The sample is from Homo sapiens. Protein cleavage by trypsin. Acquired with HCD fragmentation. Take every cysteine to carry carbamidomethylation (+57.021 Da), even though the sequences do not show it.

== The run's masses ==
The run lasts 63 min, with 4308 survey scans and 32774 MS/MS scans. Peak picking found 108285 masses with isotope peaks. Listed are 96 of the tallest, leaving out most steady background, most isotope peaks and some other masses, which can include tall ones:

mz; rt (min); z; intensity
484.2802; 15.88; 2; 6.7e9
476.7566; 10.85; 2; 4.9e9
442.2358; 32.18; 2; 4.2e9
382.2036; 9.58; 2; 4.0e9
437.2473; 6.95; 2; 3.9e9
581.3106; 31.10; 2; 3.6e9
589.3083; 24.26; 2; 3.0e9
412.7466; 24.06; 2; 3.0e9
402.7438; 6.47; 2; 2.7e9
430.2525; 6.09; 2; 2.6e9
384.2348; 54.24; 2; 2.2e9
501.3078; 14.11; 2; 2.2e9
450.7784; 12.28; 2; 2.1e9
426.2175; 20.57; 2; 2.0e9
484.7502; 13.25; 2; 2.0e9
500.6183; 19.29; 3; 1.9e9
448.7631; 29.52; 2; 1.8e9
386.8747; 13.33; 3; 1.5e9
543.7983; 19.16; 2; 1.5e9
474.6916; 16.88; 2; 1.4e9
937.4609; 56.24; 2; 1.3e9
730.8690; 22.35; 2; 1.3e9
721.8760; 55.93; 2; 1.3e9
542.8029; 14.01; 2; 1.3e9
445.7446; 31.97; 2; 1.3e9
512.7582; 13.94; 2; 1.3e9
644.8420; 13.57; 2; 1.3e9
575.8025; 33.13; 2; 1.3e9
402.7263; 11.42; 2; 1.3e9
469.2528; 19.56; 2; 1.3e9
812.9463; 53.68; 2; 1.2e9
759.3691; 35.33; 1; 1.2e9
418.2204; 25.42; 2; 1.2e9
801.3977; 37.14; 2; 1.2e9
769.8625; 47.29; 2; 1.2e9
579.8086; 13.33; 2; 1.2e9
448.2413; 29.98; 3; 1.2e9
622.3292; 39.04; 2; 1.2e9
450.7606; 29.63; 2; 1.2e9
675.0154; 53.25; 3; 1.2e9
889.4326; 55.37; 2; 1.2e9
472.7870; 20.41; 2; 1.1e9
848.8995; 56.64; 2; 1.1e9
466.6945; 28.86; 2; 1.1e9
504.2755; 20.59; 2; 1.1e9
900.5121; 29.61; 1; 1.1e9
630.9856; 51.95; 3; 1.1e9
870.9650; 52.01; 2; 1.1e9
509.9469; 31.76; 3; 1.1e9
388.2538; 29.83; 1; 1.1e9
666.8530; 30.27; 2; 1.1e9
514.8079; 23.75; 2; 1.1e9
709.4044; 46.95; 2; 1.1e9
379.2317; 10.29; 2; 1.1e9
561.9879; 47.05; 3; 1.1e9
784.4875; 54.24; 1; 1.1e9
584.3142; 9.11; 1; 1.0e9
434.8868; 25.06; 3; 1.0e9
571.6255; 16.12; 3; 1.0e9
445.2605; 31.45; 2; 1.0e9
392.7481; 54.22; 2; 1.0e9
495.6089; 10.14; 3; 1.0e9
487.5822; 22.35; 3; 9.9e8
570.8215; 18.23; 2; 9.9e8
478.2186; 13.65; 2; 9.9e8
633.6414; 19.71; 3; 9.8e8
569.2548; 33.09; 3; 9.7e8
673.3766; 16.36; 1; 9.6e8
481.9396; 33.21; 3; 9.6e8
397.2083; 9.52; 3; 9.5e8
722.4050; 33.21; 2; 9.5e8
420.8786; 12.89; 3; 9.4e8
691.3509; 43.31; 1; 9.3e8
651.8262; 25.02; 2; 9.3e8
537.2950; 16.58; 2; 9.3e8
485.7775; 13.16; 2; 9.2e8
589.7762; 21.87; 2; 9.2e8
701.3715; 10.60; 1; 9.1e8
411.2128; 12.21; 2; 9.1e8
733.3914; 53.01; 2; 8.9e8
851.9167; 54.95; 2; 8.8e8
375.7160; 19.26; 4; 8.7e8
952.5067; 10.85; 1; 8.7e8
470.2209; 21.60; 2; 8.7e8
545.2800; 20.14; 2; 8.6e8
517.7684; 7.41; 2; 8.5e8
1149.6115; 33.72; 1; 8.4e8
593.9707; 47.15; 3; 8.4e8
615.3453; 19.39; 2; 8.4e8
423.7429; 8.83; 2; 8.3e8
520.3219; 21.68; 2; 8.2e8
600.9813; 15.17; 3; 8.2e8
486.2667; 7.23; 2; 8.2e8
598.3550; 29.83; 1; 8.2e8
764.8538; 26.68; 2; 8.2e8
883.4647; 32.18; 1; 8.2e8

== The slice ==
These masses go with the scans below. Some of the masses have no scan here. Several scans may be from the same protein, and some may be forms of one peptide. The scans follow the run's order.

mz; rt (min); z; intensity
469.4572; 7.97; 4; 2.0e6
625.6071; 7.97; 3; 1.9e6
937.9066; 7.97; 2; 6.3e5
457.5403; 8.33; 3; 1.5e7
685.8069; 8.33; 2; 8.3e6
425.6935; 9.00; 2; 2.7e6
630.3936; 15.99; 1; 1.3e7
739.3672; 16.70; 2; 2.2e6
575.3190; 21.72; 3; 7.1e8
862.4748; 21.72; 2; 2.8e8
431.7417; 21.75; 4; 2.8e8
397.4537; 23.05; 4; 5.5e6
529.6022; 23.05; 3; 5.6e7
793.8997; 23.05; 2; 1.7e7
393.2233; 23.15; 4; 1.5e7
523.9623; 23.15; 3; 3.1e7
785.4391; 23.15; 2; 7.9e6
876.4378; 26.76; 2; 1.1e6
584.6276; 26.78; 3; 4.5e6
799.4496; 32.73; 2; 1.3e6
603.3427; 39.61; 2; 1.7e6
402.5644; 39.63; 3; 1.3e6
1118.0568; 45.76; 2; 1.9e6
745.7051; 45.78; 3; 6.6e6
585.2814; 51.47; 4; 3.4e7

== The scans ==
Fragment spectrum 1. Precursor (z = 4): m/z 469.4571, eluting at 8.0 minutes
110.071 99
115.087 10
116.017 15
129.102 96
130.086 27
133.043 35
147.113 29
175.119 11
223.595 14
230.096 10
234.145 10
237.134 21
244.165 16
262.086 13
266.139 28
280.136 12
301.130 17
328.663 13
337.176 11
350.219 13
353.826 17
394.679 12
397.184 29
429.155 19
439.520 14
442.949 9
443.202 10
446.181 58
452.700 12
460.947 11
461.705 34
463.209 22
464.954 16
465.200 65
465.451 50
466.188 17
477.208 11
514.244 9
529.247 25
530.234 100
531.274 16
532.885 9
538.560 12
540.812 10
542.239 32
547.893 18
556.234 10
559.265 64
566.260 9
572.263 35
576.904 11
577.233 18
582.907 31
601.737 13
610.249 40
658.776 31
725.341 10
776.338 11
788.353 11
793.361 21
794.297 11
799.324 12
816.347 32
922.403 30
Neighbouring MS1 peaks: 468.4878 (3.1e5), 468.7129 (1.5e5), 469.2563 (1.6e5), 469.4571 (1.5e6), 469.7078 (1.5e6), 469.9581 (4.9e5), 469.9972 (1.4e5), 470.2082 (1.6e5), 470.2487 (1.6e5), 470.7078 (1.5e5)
Plausible peptides:
1. CERLPCHENRECSK	almost certain, 99%
Assignments:
110.071	imm H
129.102	y1-H2O+
130.086	y1-NH3+
133.043	a1+
147.113	y1+
223.595	b3++
234.145	y2+
262.086	a2+
280.136	b4++
328.663	b5++
353.826	y8+++
397.184	y6++
429.155	b3-NH3+
439.520	y10+++
446.181	b3+
452.700	y7-H2O++
461.705	y7++
464.954	parent-H2O++++
465.200	parent-NH3++++
465.451	parent-NH3++++ 13C
477.208	b7++
529.247	y12+++
530.234	y8++
542.239	b4-NH3+
547.893	b12+++
559.265	b4+
572.263	y13+++
576.904	b13+++
577.233	b13+++ 13C
601.737	y9-NH3++
610.249	y9++
658.776	y10++
776.338	y6-NH3+
788.353	a6+
793.361	y6+
799.324	b6-NH3+
816.347	b6+
922.403	y7+

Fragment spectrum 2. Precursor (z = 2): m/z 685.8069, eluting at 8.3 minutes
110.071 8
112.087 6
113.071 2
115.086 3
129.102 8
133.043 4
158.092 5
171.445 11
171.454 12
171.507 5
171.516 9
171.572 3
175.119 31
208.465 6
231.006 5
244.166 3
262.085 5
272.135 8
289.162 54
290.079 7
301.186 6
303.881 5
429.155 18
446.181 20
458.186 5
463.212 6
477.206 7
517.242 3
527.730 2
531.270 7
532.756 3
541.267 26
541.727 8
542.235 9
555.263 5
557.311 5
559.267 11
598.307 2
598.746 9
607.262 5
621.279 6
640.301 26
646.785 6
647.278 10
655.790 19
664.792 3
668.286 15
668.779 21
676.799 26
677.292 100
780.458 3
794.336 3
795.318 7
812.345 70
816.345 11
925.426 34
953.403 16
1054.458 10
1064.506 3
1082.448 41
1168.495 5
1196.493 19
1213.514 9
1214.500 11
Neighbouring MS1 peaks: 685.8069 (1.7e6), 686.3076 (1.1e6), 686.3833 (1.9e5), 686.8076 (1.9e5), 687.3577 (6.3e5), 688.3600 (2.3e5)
Relative to scan 1, the neutral mass is about 504.20 Da lighter. Recurring here: scan 1's b3+, b4+, b6+ and b7++. Shifted by that mass: scan 1's y6+ to 289.162 (y2+ here).
Plausible peptides:
1. CERLPCHENR	almost certain, 99%
Assignments:
110.071	imm H
112.087	imm R-NH3
133.043	a1+
158.092	y1-NH3+
175.119	y1+
262.085	a2+
272.135	y2-NH3+
289.162	y2+
290.079	b2+
429.155	b3-NH3+
446.181	b3+
463.212	y7++
477.206	b7++
531.270	a4+
532.756	y8-NH3++
541.267	y8++
541.727	b8++
542.235	b4-NH3+
555.263	y4+
559.267	b4+
598.746	b9++
676.799	parent-H2O++
677.292	parent-NH3++
794.336	y6-H2O+
795.318	y6-NH3+
812.345	y6+
816.345	b6+
925.426	y7+
953.403	b7+
1054.458	a8+
1064.506	y8-NH3+
1082.448	b8+
1168.495	a9+
1196.493	b9+

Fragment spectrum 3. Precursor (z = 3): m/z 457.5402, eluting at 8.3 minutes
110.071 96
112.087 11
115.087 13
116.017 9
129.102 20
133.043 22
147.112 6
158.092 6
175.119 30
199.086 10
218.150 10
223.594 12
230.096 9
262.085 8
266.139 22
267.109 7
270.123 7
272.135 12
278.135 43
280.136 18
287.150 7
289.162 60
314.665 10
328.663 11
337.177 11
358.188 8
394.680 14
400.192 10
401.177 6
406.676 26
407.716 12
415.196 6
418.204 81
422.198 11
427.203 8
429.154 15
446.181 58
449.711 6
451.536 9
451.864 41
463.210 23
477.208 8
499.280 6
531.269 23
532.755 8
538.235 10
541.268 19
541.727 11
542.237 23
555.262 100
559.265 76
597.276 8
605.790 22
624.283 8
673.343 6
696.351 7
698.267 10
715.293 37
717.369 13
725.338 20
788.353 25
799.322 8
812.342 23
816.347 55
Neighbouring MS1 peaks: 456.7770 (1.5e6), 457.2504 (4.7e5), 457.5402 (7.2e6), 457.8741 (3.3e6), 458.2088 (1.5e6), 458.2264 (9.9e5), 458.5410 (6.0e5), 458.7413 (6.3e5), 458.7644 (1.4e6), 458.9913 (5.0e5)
The same neutral mass as scan 2, at another charge and at about the same time. Shared peaks include that scan's b6+, b7++, b8++, y1+, y2+, y4+, y6+ and y8++.
Plausible peptides:
1. CERLPCHENR	almost certain, 99%
Assignments:
110.071	imm H
112.087	imm R-NH3
133.043	a1+
158.092	y1-NH3+
175.119	y1+
223.594	b3++
262.085	a2+
267.109	internal HE
272.135	y2-NH3+
278.135	y4++
280.136	b4++
289.162	y2+
328.663	b5++
400.192	y3-H2O+
401.177	y3-NH3+
406.676	y6++
418.204	y3+
429.154	b3-NH3+
446.181	b3+
451.536	parent-H2O+++
451.864	parent-NH3+++
477.208	b7++
531.269	a4+
532.755	y8-NH3++
538.235	y4-NH3+
541.268	y8++
541.727	b8++
542.237	b4-NH3+
555.262	y4+
559.265	b4+
597.276	y9-NH3++
605.790	y9++
698.267	y5-NH3+
715.293	y5+
788.353	a6+
799.322	b6-NH3+
812.342	y6+
816.347	b6+

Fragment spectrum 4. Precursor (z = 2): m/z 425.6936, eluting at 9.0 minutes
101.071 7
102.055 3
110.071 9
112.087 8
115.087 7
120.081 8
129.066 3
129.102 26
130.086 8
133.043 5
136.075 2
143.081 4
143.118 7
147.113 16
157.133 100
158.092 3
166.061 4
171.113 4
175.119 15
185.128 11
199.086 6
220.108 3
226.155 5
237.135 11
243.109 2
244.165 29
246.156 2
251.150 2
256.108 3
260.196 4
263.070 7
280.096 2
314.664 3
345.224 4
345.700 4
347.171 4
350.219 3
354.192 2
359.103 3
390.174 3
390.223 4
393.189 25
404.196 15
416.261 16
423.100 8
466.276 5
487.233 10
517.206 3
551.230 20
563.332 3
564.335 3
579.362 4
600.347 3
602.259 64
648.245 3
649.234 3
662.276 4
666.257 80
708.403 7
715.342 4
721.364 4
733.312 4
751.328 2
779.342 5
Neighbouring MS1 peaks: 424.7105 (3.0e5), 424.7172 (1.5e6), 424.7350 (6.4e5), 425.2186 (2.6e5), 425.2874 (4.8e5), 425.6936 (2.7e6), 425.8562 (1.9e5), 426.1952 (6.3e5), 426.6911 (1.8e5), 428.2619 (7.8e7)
Plausible peptides:
1. AIDM(+15.99)CPK	almost certain, 99%
Assignments:
129.102	y1-H2O+
130.086	y1-NH3+
133.043	imm C(cam)
147.113	y1+
157.133	a2+
185.128	b2+
226.155	y2-H2O+
244.165	y2+
263.070	internal DM(+15.99)
390.174	y6++
404.196	y3+
423.100	internal DM(+15.99)C
487.233	y4-CH4SO+
551.230	y4+
602.259	y5-CH4SO+
648.245	y5-H2O+
649.234	y5-NH3+
666.257	y5+
715.342	y6-CH4SO+
779.342	y6+

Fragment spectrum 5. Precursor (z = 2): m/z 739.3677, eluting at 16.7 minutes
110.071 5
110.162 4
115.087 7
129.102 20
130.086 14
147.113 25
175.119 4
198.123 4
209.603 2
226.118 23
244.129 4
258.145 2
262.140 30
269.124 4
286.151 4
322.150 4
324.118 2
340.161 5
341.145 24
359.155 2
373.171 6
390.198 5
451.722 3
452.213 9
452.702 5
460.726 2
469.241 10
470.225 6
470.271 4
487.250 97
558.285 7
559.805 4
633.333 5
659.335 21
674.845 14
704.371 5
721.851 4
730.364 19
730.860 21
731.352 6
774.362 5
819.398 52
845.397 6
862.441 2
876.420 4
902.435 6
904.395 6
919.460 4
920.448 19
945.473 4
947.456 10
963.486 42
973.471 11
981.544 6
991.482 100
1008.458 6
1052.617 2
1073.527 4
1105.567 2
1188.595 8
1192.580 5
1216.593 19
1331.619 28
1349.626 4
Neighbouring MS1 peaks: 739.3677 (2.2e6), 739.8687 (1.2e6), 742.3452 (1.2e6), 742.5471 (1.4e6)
Plausible peptides:
1. ERALYADTAPQDK	almost certain, 99%
Assignments:
129.102	y1-H2O+
130.086	y1-NH3+
147.113	y1+
198.123	internal PQ-CO
226.118	internal PQ
244.129	y2-H2O+
262.140	y2+
269.124	b2-NH3+
286.151	b2+
340.161	b3-NH3+
341.145	internal PQD
359.155	internal ADTA
373.171	y3-NH3+
390.198	y3+
451.722	b8-H2O++
452.213	b8-NH3++
460.726	b8++
469.241	y4-H2O+
470.225	y4-NH3+
470.271	b4+
487.250	y4+
558.285	y5+
633.333	b5+
659.335	y6+
674.845	y12++
704.371	b6+
730.364	parent-H2O++
730.860	parent-NH3++
774.362	y7+
819.398	b7+
845.397	y8+
902.435	b8-H2O+
920.448	b8+
963.486	a9+
973.471	b9-H2O+
991.482	b9+
1008.458	y9+
1188.595	a11+
1192.580	y11+
1216.593	b11+
1331.619	b12+

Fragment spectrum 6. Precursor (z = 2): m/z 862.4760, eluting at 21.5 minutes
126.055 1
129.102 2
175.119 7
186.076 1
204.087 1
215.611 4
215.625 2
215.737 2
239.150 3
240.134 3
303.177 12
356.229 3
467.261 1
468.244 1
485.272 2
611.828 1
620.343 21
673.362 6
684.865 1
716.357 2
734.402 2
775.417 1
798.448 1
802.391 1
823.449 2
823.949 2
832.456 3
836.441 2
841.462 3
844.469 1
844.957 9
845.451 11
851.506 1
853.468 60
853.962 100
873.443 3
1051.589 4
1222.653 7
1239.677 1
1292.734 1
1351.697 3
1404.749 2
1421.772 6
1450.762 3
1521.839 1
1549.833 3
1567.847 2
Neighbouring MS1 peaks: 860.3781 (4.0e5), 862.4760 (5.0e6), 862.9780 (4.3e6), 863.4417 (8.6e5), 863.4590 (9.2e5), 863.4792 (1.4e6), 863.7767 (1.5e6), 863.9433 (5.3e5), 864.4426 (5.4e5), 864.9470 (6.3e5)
Plausible peptides:
1. QKVEPLRAELQEGAR	almost certain, 99%
Assignments:
175.119	y1+
239.150	b2-H2O+
240.134	b2-NH3+
303.177	y3+
356.229	b3+
467.261	b4-H2O+
468.244	b4-NH3+
485.272	b4+
611.828	y11-NH3++
620.343	y11++
673.362	y6+
684.865	y12++
734.402	y13++
775.417	b14++
798.448	y14++
851.506	b7+
853.468	parent-H2O++
853.962	parent-NH3++
873.443	y8+
1051.589	b9+
1222.653	y11-NH3+
1239.677	y11+
1292.734	b11+
1351.697	y12-NH3+
1404.749	b12-NH3+
1421.772	b12+
1450.762	y13-NH3+
1521.839	a14+
1549.833	b14+

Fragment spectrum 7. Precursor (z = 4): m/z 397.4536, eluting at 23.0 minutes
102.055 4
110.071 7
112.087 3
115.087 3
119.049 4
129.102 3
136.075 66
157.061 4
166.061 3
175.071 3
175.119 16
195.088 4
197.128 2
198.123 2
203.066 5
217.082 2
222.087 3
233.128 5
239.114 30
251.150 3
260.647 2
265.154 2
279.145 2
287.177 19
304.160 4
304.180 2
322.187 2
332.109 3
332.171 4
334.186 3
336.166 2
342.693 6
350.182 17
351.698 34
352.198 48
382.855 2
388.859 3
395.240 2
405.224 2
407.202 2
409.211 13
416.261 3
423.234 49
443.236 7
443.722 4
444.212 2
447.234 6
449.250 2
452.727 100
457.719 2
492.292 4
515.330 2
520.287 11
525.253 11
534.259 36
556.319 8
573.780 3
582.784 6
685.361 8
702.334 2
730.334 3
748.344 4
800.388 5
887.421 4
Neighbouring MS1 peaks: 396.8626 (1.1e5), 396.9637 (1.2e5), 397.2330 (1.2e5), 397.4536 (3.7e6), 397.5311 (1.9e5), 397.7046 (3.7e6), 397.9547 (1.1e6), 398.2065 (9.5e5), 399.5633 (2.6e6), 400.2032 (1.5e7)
Plausible peptides:
1. THLAPYSDELRQ(+0.98)R	almost certain, 99%
Assignments:
102.055	imm E
110.071	imm H
112.087	imm R-NH3
136.075	imm Y
175.071	internal SD-CO
175.119	y1+
203.066	internal SD
239.114	b2+
251.150	internal HL
260.647	b5++
287.177	y4++
304.160	y2+
322.187	internal HLA
332.109	internal SDE
334.186	b3-H2O+
342.693	y5-H2O++
351.698	y5++
352.198	b3+
388.859	y9+++
395.240	a4+
405.224	b4-H2O+
409.211	y6++
423.234	b4+
443.236	y3-NH3+
443.722	y7-H2O++
444.212	y7-NH3++
452.727	y7++
492.292	a5+
520.287	b5+
525.253	y8-H2O++
534.259	y8++
556.319	y4-NH3+
573.780	y9-H2O++
582.784	y9++
685.361	y5-NH3+
800.388	y6-NH3+
887.421	y7-NH3+

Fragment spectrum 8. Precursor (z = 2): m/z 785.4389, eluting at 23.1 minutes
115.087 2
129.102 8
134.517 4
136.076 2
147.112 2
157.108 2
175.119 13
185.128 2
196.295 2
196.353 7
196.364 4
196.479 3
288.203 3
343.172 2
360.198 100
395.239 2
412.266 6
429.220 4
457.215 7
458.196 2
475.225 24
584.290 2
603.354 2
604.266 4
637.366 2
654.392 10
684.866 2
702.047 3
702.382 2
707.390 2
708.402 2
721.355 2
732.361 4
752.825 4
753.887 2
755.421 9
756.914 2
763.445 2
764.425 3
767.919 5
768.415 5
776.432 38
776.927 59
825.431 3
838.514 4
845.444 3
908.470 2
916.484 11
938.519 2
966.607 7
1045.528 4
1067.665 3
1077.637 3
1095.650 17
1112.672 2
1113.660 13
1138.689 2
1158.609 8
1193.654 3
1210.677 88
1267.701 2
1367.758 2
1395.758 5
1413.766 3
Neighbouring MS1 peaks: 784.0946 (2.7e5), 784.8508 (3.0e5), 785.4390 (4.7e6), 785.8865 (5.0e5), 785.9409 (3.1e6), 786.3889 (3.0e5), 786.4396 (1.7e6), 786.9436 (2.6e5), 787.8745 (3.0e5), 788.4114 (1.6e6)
Plausible peptides:
1. LAARLEALKEN(+0.98)GGAR	almost certain, 99%
Assignments:
157.108	y1-H2O+
175.119	y1+
185.128	b2+
343.172	y4-NH3+
360.198	y4+
395.239	b4-NH3+
412.266	b4+
458.196	y5-NH3+
475.225	y5+
604.266	y6+
637.366	b6-NH3+
654.392	b6+
684.866	y13-NH3++
708.402	b7-NH3+
732.361	y7+
776.432	parent-H2O++
776.927	parent-NH3++
838.514	b8+
845.444	y8+
916.484	y9+
966.607	b9+
1045.528	y10+
1077.637	b10-H2O+
1095.650	b10+
1158.609	y11+
1193.654	b11-NH3+
1210.677	b11+
1267.701	b12+
1367.758	a14+
1395.758	b14+

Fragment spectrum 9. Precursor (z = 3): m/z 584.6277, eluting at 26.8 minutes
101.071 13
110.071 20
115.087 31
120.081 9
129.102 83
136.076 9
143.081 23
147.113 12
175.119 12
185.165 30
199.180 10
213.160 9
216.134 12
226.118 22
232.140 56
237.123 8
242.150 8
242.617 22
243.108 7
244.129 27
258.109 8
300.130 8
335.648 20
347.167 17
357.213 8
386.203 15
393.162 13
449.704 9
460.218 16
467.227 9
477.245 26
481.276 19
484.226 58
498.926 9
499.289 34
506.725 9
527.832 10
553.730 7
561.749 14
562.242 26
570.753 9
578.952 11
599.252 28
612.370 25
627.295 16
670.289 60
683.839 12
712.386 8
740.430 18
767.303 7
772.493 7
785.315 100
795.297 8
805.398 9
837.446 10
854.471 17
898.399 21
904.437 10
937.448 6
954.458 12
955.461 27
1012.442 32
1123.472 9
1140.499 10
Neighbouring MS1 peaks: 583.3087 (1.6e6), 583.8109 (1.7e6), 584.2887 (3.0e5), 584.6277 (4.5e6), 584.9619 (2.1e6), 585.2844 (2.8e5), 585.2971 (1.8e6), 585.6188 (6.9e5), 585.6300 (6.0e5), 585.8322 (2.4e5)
Plausible peptides:
1. AADKLIQNLDAN(+0.98)HDGR	almost certain, 99%
Assignments:
101.071	imm Q
110.071	imm H
115.087	a2+
143.081	b2+
175.119	y1+
216.134	internal DK-CO
232.140	y2+
242.150	internal IQ
242.617	y4++
243.108	internal QN
244.129	internal DK
258.109	b3+
300.130	y5++
335.648	y6++
347.167	y3+
357.213	internal DKL
386.203	b4+
393.162	y7++
449.704	y8++
481.276	b5-H2O+
484.226	y4+
498.926	y13+++
499.289	b5+
506.725	y9++
561.749	y10-H2O++
562.242	y10-NH3++
570.753	y10++
578.952	parent-NH3+++
599.252	y5+
612.370	b6+
627.295	y11++
670.289	y6+
683.839	y12++
740.430	b7+
767.303	y7-H2O+
785.315	y7+
805.398	y14++
837.446	b8-NH3+
854.471	b8+
898.399	y8+
1012.442	y9+
1123.472	y10-NH3+
1140.499	y10+

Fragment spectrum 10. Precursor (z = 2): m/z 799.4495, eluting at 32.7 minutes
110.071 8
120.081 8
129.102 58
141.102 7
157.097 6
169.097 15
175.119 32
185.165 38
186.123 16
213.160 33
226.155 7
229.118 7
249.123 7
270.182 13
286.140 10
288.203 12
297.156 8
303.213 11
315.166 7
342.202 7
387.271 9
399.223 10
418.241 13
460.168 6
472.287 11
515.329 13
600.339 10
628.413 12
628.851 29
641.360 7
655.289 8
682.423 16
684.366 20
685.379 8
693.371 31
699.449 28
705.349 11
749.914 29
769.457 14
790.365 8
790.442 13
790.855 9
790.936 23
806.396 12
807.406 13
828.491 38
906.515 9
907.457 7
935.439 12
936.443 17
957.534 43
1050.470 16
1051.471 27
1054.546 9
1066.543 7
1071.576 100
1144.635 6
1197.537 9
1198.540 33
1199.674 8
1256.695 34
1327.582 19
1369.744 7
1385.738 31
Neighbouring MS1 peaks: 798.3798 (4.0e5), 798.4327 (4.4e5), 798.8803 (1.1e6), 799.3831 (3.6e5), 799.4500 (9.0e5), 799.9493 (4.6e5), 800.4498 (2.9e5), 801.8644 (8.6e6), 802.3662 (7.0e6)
Plausible peptides:
1. VLEGKNEEALQVLR	almost certain, 99%
Assignments:
175.119	y1+
185.165	a2+
186.123	internal GK
213.160	b2+
288.203	y2+
297.156	internal EGK-H2O
315.166	internal EGK
342.202	b3+
387.271	y3+
399.223	b4+
515.329	y4+
600.339	y10++
628.413	y5+
628.851	y11++
641.360	b6+
682.423	y6-NH3+
684.366	y12-H2O++
693.371	y12++
699.449	y6+
749.914	y13++
790.442	parent-H2O++
790.936	parent-NH3++
828.491	y7+
957.534	y8+
1054.546	y9-NH3+
1066.543	b10-NH3+
1071.576	y9+
1199.674	y10+
1256.695	y11+
1385.738	y12+

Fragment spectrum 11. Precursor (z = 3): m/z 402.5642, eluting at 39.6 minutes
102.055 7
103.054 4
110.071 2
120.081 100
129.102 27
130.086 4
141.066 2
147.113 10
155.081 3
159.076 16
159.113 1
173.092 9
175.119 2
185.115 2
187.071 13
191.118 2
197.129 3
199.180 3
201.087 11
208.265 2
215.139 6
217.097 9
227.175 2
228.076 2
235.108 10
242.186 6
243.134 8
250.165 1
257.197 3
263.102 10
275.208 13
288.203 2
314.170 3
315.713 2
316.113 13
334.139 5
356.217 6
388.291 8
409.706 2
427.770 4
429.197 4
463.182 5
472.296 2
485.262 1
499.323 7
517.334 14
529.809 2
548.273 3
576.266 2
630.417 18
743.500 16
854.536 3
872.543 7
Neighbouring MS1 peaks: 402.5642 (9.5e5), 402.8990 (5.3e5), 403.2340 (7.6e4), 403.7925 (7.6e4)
Plausible peptides:
1. FDAELLEIKK	almost certain, 99%
Assignments:
102.055	imm E
120.081	imm F
129.102	y1-H2O+
130.086	y1-NH3+
147.113	y1+
159.076	internal DA-CO
173.092	internal AE-CO
187.071	internal DA
199.180	internal LL-CO
201.087	internal AE
215.139	internal EL-CO
227.175	internal LL
235.108	a2+
242.186	internal IK
243.134	internal EL
250.165	y4-H2O++
257.197	y2-H2O+
263.102	b2+
275.208	y2+
314.170	internal AEL
315.713	y5++
316.113	internal DAE
334.139	b3+
356.217	internal ELL
388.291	y3+
427.770	y7-H2O++
429.197	internal DAEL
463.182	b4+
472.296	y8++
485.262	internal ELLE
499.323	y4-H2O+
517.334	y4+
529.809	y9++
548.273	a5+
576.266	b5+
630.417	y5+
743.500	y6+
854.536	y7-H2O+
872.543	y7+

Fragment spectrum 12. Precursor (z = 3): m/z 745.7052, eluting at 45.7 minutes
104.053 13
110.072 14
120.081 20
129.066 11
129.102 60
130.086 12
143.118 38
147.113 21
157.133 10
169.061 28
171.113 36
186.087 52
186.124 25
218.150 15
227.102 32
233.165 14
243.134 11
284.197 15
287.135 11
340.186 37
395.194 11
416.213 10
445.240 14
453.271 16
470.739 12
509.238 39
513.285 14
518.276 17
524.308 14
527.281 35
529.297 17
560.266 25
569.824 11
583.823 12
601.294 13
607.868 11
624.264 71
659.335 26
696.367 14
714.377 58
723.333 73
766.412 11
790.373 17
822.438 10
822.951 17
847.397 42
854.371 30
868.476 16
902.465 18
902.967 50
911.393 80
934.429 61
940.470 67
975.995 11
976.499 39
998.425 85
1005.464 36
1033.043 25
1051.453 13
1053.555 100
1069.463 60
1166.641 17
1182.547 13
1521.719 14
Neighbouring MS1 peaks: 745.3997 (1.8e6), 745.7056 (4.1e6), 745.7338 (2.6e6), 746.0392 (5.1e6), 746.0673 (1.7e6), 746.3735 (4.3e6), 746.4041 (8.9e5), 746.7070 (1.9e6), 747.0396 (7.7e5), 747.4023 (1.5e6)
Plausible peptides:
1. GQTEGKIPELLASGMVDNM(+15.99)TK	almost certain, 99%
Assignments:
104.053	imm M
129.102	y1-H2O+
130.086	y1-NH3+
147.113	y1+
169.061	b2-NH3+
186.087	b2+
186.124	internal GK
227.102	internal PE
243.134	internal EL
287.135	b3+
340.186	internal IPE
395.194	y3+
416.213	internal TEGK
445.240	y4-CH4SO+
453.271	internal IPEL
470.739	b9++
509.238	y4+
518.276	b10-H2O++
524.308	internal PELLA
527.281	b10++
560.266	y5-CH4SO+
583.823	b11++
601.294	b6+
624.264	y5+
659.335	y6-CH4SO+
696.367	b7-H2O+
714.377	b7+
723.333	y6+
790.373	y7-CH4SO+
847.397	y8-CH4SO+
854.371	y7+
911.393	y8+
934.429	y9-CH4SO+
940.470	b9+
998.425	y9+
1005.464	y10-CH4SO+
1051.453	y10-H2O+
1053.555	b10+
1069.463	y10+
1166.641	b11+
1182.547	y11+
1521.719	y14+

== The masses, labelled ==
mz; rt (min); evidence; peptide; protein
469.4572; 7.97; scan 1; CERLPCHENRECSK; FBLN1
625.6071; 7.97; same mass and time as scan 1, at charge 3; CERLPCHENRECSK; FBLN1
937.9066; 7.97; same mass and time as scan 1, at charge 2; CERLPCHENRECSK; FBLN1
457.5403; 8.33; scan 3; CERLPCHENR; FBLN1
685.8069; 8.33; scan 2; CERLPCHENR; FBLN1
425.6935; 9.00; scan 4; AIDM(+15.99)CPK; DNAJC7
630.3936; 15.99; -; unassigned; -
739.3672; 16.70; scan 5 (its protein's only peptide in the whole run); ERALYADTAPQDK; SRL (rests on one peptide)
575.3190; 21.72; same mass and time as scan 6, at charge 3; QKVEPLRAELQEGAR; APOA1
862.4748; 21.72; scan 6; QKVEPLRAELQEGAR; APOA1
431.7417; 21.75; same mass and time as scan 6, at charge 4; QKVEPLRAELQEGAR; APOA1
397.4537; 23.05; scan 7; THLAPYSDELRQ(+0.98)R; APOA1
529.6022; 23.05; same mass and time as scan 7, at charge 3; THLAPYSDELRQ(+0.98)R; APOA1
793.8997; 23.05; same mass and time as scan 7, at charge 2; THLAPYSDELRQ(+0.98)R; APOA1
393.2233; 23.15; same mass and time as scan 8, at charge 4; LAARLEALKEN(+0.98)GGAR; APOA1
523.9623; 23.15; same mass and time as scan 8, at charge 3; LAARLEALKEN(+0.98)GGAR; APOA1
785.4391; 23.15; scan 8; LAARLEALKEN(+0.98)GGAR; APOA1
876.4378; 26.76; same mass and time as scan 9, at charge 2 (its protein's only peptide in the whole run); AADKLIQNLDAN(+0.98)HDGR; S100A16 (rests on one peptide)
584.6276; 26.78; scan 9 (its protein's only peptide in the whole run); AADKLIQNLDAN(+0.98)HDGR; S100A16 (rests on one peptide)
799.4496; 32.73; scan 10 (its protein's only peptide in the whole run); VLEGKNEEALQVLR; CCDC69 (rests on one peptide)
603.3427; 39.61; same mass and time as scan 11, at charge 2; FDAELLEIKK; RWDD1
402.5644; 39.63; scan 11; FDAELLEIKK; RWDD1
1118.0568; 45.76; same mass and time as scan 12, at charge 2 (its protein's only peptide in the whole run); GQTEGKIPELLASGMVDNM(+15.99)TK; SERPINB1 (rests on one peptide)
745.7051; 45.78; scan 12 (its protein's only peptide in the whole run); GQTEGKIPELLASGMVDNM(+15.99)TK; SERPINB1 (rests on one peptide)
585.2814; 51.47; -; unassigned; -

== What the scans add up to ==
- Scans 1, 2 and 3: 2 peptides of Isoform C of Fibulin-1 (FBLN1, P23142-4). These scans cover residues 568-581 of its 683 residues.
- Scans 6, 7 and 8: 3 peptides of Apolipoprotein A-I (APOA1, P02647). These scans cover residues 141-155 and 185-212 of its 267 residues.